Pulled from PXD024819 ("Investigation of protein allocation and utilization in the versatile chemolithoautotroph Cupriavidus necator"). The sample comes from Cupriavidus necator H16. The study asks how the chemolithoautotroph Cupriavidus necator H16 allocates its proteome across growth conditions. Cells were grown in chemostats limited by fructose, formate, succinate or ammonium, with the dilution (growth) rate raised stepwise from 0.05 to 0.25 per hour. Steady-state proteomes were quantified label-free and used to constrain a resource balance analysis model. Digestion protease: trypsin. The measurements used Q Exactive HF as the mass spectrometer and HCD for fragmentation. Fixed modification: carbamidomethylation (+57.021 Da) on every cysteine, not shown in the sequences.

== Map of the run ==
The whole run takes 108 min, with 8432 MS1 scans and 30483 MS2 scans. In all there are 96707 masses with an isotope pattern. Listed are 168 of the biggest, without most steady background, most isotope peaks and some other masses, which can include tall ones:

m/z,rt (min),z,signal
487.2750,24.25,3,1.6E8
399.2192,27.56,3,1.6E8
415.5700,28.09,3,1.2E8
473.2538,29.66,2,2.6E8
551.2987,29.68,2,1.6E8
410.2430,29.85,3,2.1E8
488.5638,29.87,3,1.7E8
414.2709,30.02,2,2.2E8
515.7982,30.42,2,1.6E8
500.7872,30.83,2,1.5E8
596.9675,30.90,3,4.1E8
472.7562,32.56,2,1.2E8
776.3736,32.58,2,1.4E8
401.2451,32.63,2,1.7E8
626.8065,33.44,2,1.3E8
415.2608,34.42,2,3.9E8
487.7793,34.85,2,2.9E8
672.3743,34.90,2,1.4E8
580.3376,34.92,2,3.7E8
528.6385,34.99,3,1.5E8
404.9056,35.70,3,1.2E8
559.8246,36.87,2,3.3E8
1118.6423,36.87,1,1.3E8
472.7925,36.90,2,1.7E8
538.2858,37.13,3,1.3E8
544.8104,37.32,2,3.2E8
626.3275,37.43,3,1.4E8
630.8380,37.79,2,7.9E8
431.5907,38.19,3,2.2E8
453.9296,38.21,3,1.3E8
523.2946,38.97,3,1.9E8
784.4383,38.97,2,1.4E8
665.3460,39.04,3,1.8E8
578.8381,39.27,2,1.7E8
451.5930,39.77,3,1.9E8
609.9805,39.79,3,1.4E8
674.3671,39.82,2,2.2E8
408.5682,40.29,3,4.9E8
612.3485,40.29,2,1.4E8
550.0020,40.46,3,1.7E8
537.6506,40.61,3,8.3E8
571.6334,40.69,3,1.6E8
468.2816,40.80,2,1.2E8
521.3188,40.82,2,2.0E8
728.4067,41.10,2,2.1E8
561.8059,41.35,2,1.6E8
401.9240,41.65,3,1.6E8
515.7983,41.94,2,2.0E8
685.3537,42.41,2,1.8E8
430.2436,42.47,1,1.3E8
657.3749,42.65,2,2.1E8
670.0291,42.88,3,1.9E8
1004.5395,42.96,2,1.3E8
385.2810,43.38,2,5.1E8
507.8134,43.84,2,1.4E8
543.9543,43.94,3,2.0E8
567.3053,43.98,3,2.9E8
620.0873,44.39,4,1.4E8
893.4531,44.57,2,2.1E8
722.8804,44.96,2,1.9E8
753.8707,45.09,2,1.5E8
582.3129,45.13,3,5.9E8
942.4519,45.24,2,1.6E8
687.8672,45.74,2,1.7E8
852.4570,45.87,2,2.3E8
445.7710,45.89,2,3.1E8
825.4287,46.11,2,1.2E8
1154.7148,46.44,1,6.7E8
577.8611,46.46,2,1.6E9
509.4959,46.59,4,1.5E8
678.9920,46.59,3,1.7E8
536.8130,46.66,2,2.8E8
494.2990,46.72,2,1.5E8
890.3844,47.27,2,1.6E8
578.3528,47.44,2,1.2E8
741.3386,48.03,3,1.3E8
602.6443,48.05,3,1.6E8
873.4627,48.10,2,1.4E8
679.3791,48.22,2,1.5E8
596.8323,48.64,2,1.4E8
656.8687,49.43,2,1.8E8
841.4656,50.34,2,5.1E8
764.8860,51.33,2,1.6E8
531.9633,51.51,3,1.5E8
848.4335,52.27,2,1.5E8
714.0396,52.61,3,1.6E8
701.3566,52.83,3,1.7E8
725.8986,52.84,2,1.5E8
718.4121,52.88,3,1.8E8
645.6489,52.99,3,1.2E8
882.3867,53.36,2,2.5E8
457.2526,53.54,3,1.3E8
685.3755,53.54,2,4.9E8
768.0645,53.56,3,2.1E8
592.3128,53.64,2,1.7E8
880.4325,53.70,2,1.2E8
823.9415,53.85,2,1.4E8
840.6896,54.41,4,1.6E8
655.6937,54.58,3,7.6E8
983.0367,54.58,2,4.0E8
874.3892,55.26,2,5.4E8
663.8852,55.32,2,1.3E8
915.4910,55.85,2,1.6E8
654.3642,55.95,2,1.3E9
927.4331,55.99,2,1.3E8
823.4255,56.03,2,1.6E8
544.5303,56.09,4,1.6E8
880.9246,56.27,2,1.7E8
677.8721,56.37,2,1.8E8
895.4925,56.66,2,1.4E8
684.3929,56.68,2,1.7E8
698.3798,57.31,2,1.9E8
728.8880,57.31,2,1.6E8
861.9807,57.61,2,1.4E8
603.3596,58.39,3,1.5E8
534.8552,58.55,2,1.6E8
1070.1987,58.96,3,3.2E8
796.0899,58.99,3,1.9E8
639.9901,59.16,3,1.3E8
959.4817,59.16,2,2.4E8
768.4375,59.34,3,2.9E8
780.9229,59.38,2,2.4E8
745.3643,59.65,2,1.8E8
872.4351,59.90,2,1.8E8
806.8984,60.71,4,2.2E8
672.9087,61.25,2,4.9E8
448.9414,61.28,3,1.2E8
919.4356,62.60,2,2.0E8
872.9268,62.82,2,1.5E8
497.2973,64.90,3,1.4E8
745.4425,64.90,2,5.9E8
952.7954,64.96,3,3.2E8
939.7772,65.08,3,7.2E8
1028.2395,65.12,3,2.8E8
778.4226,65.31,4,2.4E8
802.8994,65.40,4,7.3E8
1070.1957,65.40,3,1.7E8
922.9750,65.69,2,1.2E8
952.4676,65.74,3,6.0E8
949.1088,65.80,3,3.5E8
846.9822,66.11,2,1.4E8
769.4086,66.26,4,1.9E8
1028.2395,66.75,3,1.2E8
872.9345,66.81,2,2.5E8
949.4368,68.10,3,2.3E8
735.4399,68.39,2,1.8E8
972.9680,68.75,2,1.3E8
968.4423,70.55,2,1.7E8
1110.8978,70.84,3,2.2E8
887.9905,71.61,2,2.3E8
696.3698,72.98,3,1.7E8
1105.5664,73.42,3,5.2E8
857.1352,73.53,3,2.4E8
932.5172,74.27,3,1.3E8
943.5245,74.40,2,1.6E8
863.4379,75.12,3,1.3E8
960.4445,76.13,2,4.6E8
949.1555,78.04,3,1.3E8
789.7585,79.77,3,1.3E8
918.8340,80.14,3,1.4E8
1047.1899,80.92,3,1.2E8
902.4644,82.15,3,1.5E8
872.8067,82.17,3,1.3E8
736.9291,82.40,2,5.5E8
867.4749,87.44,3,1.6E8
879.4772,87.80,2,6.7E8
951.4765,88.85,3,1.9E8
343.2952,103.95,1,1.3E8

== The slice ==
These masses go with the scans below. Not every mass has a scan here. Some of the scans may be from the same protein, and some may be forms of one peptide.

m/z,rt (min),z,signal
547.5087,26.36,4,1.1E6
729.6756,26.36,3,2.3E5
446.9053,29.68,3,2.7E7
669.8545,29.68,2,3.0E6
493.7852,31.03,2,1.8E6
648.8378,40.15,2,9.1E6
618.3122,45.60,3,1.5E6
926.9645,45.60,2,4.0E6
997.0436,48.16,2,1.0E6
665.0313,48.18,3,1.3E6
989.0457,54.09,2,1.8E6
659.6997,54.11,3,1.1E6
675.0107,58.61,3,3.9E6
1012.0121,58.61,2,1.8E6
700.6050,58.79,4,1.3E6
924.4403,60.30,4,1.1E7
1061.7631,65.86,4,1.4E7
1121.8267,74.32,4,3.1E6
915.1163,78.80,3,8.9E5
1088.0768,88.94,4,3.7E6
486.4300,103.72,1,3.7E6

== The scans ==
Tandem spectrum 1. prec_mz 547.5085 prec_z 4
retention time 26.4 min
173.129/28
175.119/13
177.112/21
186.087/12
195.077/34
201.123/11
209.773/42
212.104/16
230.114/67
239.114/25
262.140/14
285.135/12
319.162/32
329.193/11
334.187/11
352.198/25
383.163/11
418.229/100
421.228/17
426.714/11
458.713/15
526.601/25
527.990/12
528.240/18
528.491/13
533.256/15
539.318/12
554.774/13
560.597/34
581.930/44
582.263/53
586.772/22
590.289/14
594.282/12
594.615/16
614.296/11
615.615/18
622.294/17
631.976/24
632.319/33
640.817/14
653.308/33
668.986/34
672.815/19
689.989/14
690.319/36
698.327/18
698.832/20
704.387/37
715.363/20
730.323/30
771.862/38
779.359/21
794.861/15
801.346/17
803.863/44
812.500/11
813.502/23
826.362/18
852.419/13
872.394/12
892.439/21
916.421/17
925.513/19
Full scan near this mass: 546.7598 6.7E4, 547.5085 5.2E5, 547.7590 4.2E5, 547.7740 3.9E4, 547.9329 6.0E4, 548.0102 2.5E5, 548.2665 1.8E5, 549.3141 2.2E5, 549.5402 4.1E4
Possible peptides:
1. TQLTHFDTAGQAHM[Oxidation]VDVGDK (firm)
Source protein: Cyclic pyranopterin monophosphate synthase (moaC, Q0KE68)
Annotation:
186.087: int GQ
212.104: b2-H2O
230.114: b2
239.114: int TH
262.140: y2
285.135: int HF
319.162: y3
334.187: int LTH-H2O
352.198: int LTH
418.229: y4
426.714: y8-CH4SO++
458.713: y8++
528.240: b10-NH3++
533.256: y5
554.774: y11-CH4SO++
581.930: y16+++
582.263: y16+++ isotope
586.772: y11++
590.289: y12-CH4SO++
615.615: y17+++
622.294: y12++
632.319: y6
640.817: y13-CH4SO++
653.308: y18+++
672.815: y13++
698.327: y14-CH4SO++
698.832: y14-CH4SO++ isotope
715.363: y7-CH4SO
730.323: y14++
771.862: y15-CH4SO++
779.359: y7
794.861: y15-H2O++
803.863: y15++
852.419: y8-CH4SO
872.394: y16++
916.421: y8

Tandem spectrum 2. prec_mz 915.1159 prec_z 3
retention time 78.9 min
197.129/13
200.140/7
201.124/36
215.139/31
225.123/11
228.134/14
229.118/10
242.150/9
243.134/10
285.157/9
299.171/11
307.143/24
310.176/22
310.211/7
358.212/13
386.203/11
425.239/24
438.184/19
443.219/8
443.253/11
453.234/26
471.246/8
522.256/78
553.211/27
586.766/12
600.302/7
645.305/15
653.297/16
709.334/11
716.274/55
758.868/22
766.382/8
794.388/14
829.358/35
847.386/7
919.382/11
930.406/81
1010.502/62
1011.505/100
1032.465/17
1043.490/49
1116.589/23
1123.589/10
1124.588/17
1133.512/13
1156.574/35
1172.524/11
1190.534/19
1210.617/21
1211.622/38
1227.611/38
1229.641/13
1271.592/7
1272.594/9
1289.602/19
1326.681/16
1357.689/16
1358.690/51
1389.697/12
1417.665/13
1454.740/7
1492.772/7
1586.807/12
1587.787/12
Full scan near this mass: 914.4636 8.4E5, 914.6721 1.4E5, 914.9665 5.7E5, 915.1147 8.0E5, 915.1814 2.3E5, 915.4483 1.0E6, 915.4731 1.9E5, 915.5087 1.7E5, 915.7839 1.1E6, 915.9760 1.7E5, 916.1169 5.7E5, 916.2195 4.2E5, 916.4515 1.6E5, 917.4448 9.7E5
Possible peptides:
1. GQTGVEM[Oxidation]EALTGVQVALLTIYDMCK (firm)
Source protein: Cyclic pyranopterin monophosphate synthase (moaC, Q0KE68)
Annotation:
197.129: int LT-H2O
200.140: int VQ-CO
201.124: int VE-CO
215.139: int LT
228.134: int VQ
229.118: int VE
285.157: int GVQ
299.171: int QVA
307.143: y2
386.203: int QTGV
438.184: y3
553.211: y4
716.274: y5
829.358: y6
919.382: b9
930.406: y7
1032.465: b10
1043.490: y8
1133.512: b11
1156.574: y9
1172.524: b12-H2O
1190.534: b12
1227.611: y10
1271.592: b13-H2O
1272.594: b13-H2O isotope
1289.602: b13
1326.681: y11
1417.665: b14
1454.740: y12

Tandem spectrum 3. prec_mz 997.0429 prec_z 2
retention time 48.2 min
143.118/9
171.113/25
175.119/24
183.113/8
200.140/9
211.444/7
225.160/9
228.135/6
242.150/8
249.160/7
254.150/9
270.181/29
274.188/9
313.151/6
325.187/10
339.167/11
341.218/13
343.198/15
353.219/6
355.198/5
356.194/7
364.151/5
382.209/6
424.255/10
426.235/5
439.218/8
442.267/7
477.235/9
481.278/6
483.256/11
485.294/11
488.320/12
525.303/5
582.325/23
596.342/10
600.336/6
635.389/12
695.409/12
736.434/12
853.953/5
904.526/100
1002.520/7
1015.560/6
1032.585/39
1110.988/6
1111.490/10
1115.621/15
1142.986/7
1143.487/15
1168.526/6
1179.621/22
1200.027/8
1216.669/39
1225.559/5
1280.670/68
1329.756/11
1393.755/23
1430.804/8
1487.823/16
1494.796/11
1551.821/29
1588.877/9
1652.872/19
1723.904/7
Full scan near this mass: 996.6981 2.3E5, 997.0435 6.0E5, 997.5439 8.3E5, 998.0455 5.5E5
Possible peptides:
1. VAVATGTITM[Oxidation]QPATFTLVR (firm)
Source protein: Cyclic pyranopterin monophosphate synthase (moaC, Q0KE68)
Annotation:
143.118: a2
171.113: b2
175.119: y1
242.150: int AVA
270.181: b3
274.188: y2
341.218: b4
343.198: int AVAT
424.255: b5-H2O
442.267: b5
481.278: b6-H2O
488.320: y4
582.325: b7-H2O
600.336: b7
635.389: y5
695.409: b8-H2O
736.434: y6
904.526: y8
1015.560: y9-NH3
1032.585: y9
1115.621: y10-CH4SO
1179.621: y10
1216.669: y11-CH4SO
1280.670: y11
1329.756: y12-CH4SO
1393.755: y12
1430.804: y13-CH4SO
1487.823: y14-CH4SO
1494.796: y13
1551.821: y14
1588.877: y15-CH4SO
1652.872: y15
1723.904: y16

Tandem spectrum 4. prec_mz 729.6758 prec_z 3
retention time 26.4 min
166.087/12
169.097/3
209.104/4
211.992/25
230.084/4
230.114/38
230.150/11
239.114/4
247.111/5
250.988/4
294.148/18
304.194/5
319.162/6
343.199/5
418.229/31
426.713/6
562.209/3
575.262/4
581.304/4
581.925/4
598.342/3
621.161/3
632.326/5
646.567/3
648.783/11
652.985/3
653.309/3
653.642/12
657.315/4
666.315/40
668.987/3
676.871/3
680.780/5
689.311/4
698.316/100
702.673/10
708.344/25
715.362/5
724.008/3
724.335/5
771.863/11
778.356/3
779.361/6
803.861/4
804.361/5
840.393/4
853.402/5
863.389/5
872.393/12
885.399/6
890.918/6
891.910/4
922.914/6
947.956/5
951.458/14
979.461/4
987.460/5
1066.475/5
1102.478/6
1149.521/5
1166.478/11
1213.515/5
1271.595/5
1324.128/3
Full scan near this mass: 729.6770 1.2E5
The same neutral mass as scan 1, in a different charge state and at about the same time. The peaks in common include scan 1's b2, y3, y4, y6, y7, y15++, y16++ and y18+++.
Possible peptides:
1. TQLTHFDTAGQAHM[Oxidation]VDVGDK (firm)
Source protein: Cyclic pyranopterin monophosphate synthase (moaC, Q0KE68)
Annotation:
230.114: b2
319.162: y3
343.199: b3
418.229: y4
581.304: b5
632.326: y6
653.309: y18+++
708.344: p-CH4SO+++
715.362: y7-CH4SO
724.008: p-NH3+++
724.335: p-NH3+++ isotope
771.863: y15-CH4SO++
778.356: b14++
779.361: y7
803.861: y15++
804.361: y15++ isotope
840.393: y16-CH4SO++
863.389: y16-H2O++
872.393: y16++
885.399: b16++
890.918: y17-CH4SO++
922.914: y17++
979.461: y18++
987.460: y9
1271.595: b12

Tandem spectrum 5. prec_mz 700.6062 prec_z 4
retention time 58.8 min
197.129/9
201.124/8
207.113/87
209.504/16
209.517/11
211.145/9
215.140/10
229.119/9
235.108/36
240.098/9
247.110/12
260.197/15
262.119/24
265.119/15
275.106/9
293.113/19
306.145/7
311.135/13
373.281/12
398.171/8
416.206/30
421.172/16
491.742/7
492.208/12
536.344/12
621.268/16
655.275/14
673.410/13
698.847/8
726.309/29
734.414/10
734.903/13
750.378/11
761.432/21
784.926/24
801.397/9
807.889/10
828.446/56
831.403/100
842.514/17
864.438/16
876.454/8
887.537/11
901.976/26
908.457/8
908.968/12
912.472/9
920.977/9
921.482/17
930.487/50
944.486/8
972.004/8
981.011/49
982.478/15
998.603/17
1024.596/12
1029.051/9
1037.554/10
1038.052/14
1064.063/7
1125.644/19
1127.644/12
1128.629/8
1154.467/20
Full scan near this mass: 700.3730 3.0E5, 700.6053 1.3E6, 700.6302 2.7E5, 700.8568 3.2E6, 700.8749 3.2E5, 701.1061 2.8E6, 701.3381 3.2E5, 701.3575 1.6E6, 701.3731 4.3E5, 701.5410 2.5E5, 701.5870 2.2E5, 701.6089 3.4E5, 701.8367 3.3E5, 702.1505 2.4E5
Possible peptides:
1. AYYEQALTGFSTNDLTHTLHYLLK (firm)
Source protein: Transcriptional regulator (H16_B1697, Q0K0J2)
Annotation:
197.129: int LT-H2O
201.124: int DL-CO
207.113: a2
215.140: int LT
229.119: int DL
235.108: b2
260.197: y2
265.119: int YE-CO
293.113: int YE
306.145: int TGF
373.281: y3
398.171: b3
421.172: int YEQ
492.208: int YEQA
536.344: y4
655.275: b5
673.410: y5
726.309: b6
784.926: y13++
828.446: y14++
887.537: y7
901.976: y15++
921.482: y16-H2O++
930.487: y16++
972.004: y17-H2O++
981.011: y17++
1024.596: y8
1037.554: y18++
1038.052: y18++ isotope
1064.063: y19-H2O++
1125.644: y9

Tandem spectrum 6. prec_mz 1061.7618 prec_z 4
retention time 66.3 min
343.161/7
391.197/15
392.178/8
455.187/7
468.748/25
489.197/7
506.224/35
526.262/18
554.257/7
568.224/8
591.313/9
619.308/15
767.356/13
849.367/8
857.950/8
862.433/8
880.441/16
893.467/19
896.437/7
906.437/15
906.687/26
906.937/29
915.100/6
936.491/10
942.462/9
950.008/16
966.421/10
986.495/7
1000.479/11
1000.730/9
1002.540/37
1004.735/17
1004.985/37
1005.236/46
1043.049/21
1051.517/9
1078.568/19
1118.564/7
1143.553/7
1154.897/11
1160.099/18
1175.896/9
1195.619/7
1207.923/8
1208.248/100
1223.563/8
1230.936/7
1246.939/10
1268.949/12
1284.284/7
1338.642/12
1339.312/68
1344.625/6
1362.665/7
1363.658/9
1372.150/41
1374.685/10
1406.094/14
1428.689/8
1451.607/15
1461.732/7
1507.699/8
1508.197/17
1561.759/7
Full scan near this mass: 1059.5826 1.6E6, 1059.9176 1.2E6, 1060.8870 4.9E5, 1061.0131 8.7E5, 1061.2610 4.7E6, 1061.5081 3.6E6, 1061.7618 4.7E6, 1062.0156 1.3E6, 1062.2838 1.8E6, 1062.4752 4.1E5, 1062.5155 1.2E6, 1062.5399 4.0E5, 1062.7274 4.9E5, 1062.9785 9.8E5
Possible peptides: none found
Some peaks fit a peptide that may have been co-isolated: NLYDLPPEEDAKIPTVCSSLDQALEYLDNDREFLTR (4+), giving b3 391.197, b4 506.224, b5 619.308, y7 936.491, b8 942.462

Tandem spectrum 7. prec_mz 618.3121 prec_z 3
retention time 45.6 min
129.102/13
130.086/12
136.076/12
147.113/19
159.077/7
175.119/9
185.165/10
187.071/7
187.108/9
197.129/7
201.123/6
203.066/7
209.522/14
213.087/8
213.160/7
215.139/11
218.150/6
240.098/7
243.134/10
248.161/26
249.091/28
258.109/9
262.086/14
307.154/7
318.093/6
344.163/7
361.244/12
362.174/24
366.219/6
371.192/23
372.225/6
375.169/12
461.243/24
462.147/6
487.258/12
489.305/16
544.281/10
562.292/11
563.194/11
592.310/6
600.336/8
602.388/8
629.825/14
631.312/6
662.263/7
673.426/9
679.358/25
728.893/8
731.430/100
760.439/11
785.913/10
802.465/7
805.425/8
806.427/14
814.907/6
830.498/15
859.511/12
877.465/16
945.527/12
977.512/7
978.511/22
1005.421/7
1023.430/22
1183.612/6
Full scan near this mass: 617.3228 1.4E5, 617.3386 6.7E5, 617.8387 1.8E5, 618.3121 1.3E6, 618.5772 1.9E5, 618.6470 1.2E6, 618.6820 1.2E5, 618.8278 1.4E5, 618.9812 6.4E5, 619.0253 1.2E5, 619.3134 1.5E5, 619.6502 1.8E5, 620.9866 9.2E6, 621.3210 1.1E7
Possible peptides:
1. M[Oxidation]TIVTSGSDDVIEQITK (firm)
Source protein: Acetolactate synthase small subunit (ilvH, Q0KCU3)
Annotation:
129.102: y1-H2O
130.086: y1-NH3
147.113: y1
185.165: int IV-CO
197.129: int TI-H2O
201.123: int VT
203.066: int SD
213.160: int IV
215.139: int TI
240.098: int EQ-H2O
243.134: int IE
248.161: y2
249.091: b2
258.109: int EQ
318.093: int SDD
344.163: b3-H2O
361.244: y3
362.174: b3
366.219: y6++
371.192: int IEQ
461.243: b4
489.305: y4
544.281: b5-H2O
562.292: b5
600.336: y5-H2O
631.312: b6-H2O
731.430: y6
830.498: y7
945.527: y8
1005.421: b10-H2O
1023.430: b10

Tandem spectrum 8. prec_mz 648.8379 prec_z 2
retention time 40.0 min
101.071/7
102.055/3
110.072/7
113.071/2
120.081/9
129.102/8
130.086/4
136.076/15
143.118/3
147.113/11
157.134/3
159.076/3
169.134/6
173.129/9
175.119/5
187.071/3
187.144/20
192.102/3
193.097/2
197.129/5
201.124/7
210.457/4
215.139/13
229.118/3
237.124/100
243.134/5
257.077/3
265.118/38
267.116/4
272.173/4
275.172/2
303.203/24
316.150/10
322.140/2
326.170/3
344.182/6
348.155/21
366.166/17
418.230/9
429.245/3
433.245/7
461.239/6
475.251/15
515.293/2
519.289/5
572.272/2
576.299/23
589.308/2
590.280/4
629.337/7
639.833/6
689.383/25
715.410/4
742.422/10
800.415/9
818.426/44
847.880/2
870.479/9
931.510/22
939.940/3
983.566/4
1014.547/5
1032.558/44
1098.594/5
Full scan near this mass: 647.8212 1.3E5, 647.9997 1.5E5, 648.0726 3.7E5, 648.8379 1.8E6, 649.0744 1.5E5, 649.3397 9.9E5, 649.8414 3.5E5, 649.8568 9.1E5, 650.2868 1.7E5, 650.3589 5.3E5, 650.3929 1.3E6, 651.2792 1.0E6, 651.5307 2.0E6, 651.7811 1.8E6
Possible peptides:
1. TYTIELTGN[Deamidated]GVK (firm)
Source protein: Acetolactate synthase small subunit (ilvH, Q0KCU3)
Annotation:
102.055: immonium E
129.102: y1-H2O
130.086: y1-NH3
136.076: immonium Y
147.113: y1
159.076: int TG
187.144: int TI-CO
197.129: int TI-H2O
215.139: int TI
237.124: a2
243.134: int IE
265.118: b2
303.203: y3
326.170: int TIE-H2O
344.182: int TIE
348.155: b3-H2O
366.166: b3
418.230: y4
461.239: b4-H2O
475.251: y5
576.299: y6
589.308: y11-H2O++
590.280: b5-H2O
639.833: p-H2O++
689.383: y7
800.415: y8-H2O
818.426: y8
931.510: y9
1014.547: y10-H2O
1032.558: y10

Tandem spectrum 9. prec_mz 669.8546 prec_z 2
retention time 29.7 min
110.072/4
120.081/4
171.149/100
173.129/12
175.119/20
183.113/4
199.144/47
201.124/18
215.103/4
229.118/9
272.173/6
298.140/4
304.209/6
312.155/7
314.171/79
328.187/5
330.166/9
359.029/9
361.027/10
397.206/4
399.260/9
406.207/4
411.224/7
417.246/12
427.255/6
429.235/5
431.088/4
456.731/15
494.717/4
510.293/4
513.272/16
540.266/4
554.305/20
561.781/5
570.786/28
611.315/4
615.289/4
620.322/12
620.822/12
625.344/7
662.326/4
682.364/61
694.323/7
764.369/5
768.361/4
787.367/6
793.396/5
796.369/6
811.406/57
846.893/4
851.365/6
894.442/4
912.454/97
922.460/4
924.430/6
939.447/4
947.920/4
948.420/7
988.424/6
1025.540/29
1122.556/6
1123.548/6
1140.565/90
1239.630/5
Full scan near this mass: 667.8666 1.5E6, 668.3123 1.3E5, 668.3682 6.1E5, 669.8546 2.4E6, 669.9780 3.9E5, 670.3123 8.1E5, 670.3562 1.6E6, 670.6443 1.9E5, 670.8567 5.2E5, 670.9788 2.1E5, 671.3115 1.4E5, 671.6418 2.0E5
Possible peptides:
1. VVDLTEGAHIER (firm)
Source protein: Acetolactate synthase small subunit (ilvH, Q0KCU3)
Annotation:
110.072: immonium H
171.149: a2
175.119: y1
199.144: b2
201.124: int DL-CO
215.103: int VD
229.118: int DL
312.155: int DLT-H2O
314.171: b3
328.187: int VDL
330.166: int DLT
397.206: y7-H2O++
399.260: a4
406.207: y7++
417.246: y3
427.255: b4
429.235: int VDLT
456.731: y8++
510.293: b5-H2O
513.272: y9++
554.305: y4
561.781: y10-H2O++
570.786: y10++
611.315: y11-H2O++
620.322: y11++
620.822: y11++ isotope
625.344: y5
682.364: y6
793.396: y7-H2O
811.406: y7
894.442: y8-H2O
912.454: y8
922.460: b9
1025.540: y9
1122.556: y10-H2O
1123.548: y10-NH3
1140.565: y10
1239.630: y11

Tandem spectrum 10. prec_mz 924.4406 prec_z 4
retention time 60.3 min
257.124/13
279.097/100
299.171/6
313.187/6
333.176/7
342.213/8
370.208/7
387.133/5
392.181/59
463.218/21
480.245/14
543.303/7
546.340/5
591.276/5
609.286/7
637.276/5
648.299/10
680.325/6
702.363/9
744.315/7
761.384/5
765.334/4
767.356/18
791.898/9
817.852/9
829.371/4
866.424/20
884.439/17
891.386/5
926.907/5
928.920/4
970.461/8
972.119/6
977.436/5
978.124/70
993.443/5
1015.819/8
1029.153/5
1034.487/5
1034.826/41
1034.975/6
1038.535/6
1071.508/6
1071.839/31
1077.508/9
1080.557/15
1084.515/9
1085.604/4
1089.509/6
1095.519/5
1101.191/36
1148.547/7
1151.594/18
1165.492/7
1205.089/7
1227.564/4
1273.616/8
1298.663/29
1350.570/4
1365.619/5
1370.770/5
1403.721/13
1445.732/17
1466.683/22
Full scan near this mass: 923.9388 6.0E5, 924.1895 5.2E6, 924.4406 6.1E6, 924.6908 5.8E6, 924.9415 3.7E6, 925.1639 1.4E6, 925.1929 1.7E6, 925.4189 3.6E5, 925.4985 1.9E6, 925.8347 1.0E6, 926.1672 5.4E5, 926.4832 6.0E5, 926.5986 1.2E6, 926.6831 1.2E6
Possible peptides:
1. DYIAQGLPCEHLQVEGDGQHFFATIVSAEFEGK selected as M+2 (firm)
Source protein: BolA family transcriptional regulator (bolA, Q0K684)
Annotation:
257.124: int AQG
279.097: b2
299.171: int QGL
313.187: int IAQ
333.176: y3
370.208: int IAQG
387.133: int PCE
392.181: b3
463.218: b4
480.245: y4
591.276: b5
609.286: y5
637.276: int PCEHL
648.299: b6
680.325: y6
761.384: b7
765.334: int PCEHLQ
767.356: y7
791.898: y14++
866.424: y8
884.439: y16++
970.461: y18++
978.124: y26+++
1015.819: y27+++
1034.826: y28+++
1034.975: y19++
1071.839: b29+++
1077.508: y29+++
1080.557: y10
1084.515: y20++
1101.191: y30+++
1148.547: y21++
1151.594: y11
1205.089: y22++
1273.616: y23++
1298.663: y12
1445.732: y13
1466.683: y26++

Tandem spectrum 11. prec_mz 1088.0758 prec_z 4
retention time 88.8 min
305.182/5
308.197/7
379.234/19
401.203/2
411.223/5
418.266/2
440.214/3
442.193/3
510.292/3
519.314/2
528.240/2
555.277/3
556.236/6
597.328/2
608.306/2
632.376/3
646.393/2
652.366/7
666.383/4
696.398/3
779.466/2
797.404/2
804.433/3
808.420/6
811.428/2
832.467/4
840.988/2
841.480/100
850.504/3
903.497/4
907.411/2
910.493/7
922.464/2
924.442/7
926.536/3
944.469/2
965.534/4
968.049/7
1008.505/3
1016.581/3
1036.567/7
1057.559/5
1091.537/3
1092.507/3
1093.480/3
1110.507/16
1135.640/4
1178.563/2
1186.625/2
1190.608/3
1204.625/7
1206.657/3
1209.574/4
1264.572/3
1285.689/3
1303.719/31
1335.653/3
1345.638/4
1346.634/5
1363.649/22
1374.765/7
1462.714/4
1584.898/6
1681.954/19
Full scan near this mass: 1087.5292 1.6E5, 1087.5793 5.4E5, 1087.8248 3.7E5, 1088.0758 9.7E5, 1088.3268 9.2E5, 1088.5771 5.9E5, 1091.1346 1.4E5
Possible peptides: unknown

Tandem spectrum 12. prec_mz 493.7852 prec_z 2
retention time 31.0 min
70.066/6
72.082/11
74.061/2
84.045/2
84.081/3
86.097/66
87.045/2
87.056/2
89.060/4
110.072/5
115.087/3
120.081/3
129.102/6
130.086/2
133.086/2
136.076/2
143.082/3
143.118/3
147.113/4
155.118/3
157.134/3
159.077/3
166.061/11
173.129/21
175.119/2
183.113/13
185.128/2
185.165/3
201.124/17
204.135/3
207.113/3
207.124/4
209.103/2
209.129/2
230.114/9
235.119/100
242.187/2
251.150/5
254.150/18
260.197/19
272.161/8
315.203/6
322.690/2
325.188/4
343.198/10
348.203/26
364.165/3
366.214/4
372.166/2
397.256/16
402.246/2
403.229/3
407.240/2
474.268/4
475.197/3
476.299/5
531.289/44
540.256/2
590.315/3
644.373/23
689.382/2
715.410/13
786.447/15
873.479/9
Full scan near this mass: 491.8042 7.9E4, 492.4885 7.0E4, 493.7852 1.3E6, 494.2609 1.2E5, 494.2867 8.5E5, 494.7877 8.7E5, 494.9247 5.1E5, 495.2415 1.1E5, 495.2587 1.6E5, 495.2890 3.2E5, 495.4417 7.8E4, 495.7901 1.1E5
Possible peptides:
1. LSAALGAVRE (firm)
Source protein: DNA helicase II (H16_A3391, Q0K6B1)
Annotation:
72.082: immonium V
84.045: immonium E-H2O
86.097: immonium L/I
115.087: int AA-CO
143.082: int AA
157.134: int AL-CO
159.077: int SA
173.129: a2
183.113: b2-H2O
185.128: int AL
201.124: b2
230.114: int SAA
254.150: b3-H2O
272.161: b3
315.203: a4
322.690: y6++
325.188: b4-H2O
343.198: b4
403.229: y3
474.268: y4
531.289: y5
644.373: y6
715.410: y7
786.447: y8
873.479: y9

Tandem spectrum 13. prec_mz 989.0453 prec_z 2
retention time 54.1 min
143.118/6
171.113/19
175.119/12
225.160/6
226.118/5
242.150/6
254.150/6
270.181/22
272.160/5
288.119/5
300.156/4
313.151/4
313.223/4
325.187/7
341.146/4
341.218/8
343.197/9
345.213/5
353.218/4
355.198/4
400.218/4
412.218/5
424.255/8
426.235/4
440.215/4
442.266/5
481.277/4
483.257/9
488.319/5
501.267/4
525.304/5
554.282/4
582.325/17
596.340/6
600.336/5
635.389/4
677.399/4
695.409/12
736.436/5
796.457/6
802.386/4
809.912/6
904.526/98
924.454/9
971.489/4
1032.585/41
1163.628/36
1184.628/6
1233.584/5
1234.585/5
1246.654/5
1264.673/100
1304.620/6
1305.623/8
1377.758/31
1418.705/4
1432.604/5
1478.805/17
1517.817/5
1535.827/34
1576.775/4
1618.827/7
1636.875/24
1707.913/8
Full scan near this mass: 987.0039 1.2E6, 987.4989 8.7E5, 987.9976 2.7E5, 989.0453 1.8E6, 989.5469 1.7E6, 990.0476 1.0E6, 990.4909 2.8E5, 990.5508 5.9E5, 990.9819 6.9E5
Relative to scan 3, the neutral mass is about 16.00 Da lighter. Shared peaks include that scan's b5, b7, y1, y4, y5, y6, y8 and y9. Moved by the same mass: that scan's y10 to 1163.628, y11 to 1264.673, y12 to 1377.758, y13 to 1478.805, y14 to 1535.827.
Possible peptides:
1. VAVATGTITMQPATFTLVR (firm)
Source protein: Cyclic pyranopterin monophosphate synthase (moaC, Q0KE68)
Annotation:
143.118: a2
171.113: b2
175.119: y1
226.118: int QP
242.150: int AVA
254.150: int VAT-H2O
270.181: b3
272.160: int VAT
313.223: a4
341.218: b4
343.197: int AVAT
424.255: b5-H2O
442.266: b5
481.277: b6-H2O
488.319: y4
600.336: b7
635.389: y5
695.409: b8-H2O
736.436: y6
796.457: b9-H2O
904.526: y8
1032.585: y9
1163.628: y10
1246.654: y11-H2O
1264.673: y11
1377.758: y12
1478.805: y13
1517.817: y14-H2O
1535.827: y14
1636.875: y15
1707.913: y16

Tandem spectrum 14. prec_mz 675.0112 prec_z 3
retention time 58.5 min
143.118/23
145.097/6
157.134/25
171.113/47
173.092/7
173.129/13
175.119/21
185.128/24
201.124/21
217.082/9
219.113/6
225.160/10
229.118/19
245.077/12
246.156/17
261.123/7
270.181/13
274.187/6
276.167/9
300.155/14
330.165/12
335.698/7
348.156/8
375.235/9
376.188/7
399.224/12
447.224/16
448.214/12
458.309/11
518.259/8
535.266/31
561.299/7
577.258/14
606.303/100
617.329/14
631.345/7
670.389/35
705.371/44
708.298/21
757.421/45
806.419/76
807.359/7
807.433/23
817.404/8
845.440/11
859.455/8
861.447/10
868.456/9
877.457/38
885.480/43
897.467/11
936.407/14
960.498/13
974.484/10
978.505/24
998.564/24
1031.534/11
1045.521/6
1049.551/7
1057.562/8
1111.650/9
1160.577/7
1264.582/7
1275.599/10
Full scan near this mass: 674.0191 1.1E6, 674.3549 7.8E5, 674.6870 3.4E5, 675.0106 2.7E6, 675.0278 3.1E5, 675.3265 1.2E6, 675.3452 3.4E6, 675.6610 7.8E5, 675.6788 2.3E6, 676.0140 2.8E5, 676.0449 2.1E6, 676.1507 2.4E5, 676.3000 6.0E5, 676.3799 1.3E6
Possible peptides:
1. VAVEFALDEATATVACTVR (firm)
Source protein: Cyclic pyranopterin monophosphate synthase (moaC, Q0KE68)
Annotation:
143.118: a2
145.097: int AT-CO
157.134: int AL-CO
171.113: b2
173.092: int AT
173.129: int TV-CO
175.119: y1
185.128: int AL
201.124: int TV
217.082: int DE-CO
219.113: int FA
229.118: int VE
245.077: int DE
270.181: b3
274.187: y2
300.155: int AVE
348.156: int EFA
375.235: y3
376.188: int VEF
399.224: b4
447.224: int AVEF
535.266: y4
606.303: y5
617.329: b6
705.371: y6
806.419: y7
845.440: b8
877.457: y8
960.498: y9-H2O
974.484: b9
978.505: y9
1031.534: y10-H2O
1045.521: b10
1049.551: y10
1160.577: y11-H2O
1275.599: y12-H2O

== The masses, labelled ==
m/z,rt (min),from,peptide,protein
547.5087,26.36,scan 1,TQLTHFDTAGQAHM[Oxidation]VDVGDK,moaC
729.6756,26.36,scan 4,TQLTHFDTAGQAHM[Oxidation]VDVGDK,moaC
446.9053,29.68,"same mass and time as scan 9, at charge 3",VVDLTEGAHIER,ilvH
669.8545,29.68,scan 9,VVDLTEGAHIER,ilvH
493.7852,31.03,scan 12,LSAALGAVRE,DNA helicase II (Q0K6B1)
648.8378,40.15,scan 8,TYTIELTGN[Deamidated]GVK,ilvH
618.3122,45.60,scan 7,M[Oxidation]TIVTSGSDDVIEQITK,ilvH
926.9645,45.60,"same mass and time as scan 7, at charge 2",M[Oxidation]TIVTSGSDDVIEQITK,ilvH
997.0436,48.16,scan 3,VAVATGTITM[Oxidation]QPATFTLVR,moaC
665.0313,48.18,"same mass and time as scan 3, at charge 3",VAVATGTITM[Oxidation]QPATFTLVR,moaC
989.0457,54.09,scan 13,VAVATGTITMQPATFTLVR,moaC
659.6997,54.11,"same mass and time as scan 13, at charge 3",VAVATGTITMQPATFTLVR,moaC
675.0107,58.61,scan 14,VAVEFALDEATATVACTVR,moaC
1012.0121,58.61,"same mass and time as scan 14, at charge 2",VAVEFALDEATATVACTVR,moaC
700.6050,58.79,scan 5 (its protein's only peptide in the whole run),AYYEQALTGFSTNDLTHTLHYLLK,Transcriptional regulator (Q0K0J2) (rests on one peptide)
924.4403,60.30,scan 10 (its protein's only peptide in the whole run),DYIAQGLPCEHLQVEGDGQHFFATIVSAEFEGK selected as M+2,bolA (rests on one peptide)
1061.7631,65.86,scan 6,unassigned,-
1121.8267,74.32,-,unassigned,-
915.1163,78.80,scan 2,GQTGVEM[Oxidation]EALTGVQVALLTIYDMCK,moaC
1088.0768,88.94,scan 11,unassigned,-
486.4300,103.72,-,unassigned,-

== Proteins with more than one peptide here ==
- Scans 1, 2, 3, 4, 13 and 14: 4 peptides of Cyclic pyranopterin monophosphate synthase (moaC, Q0KE68). These scans cover residues 2-21, 27-45, 84-102 and 107-131 of its 159 residues.
- Scans 7, 8 and 9: 3 peptides of Acetolactate synthase small subunit (ilvH, Q0KCU3). These scans cover residues 46-62, 73-84 and 119-130 of its 163 residues.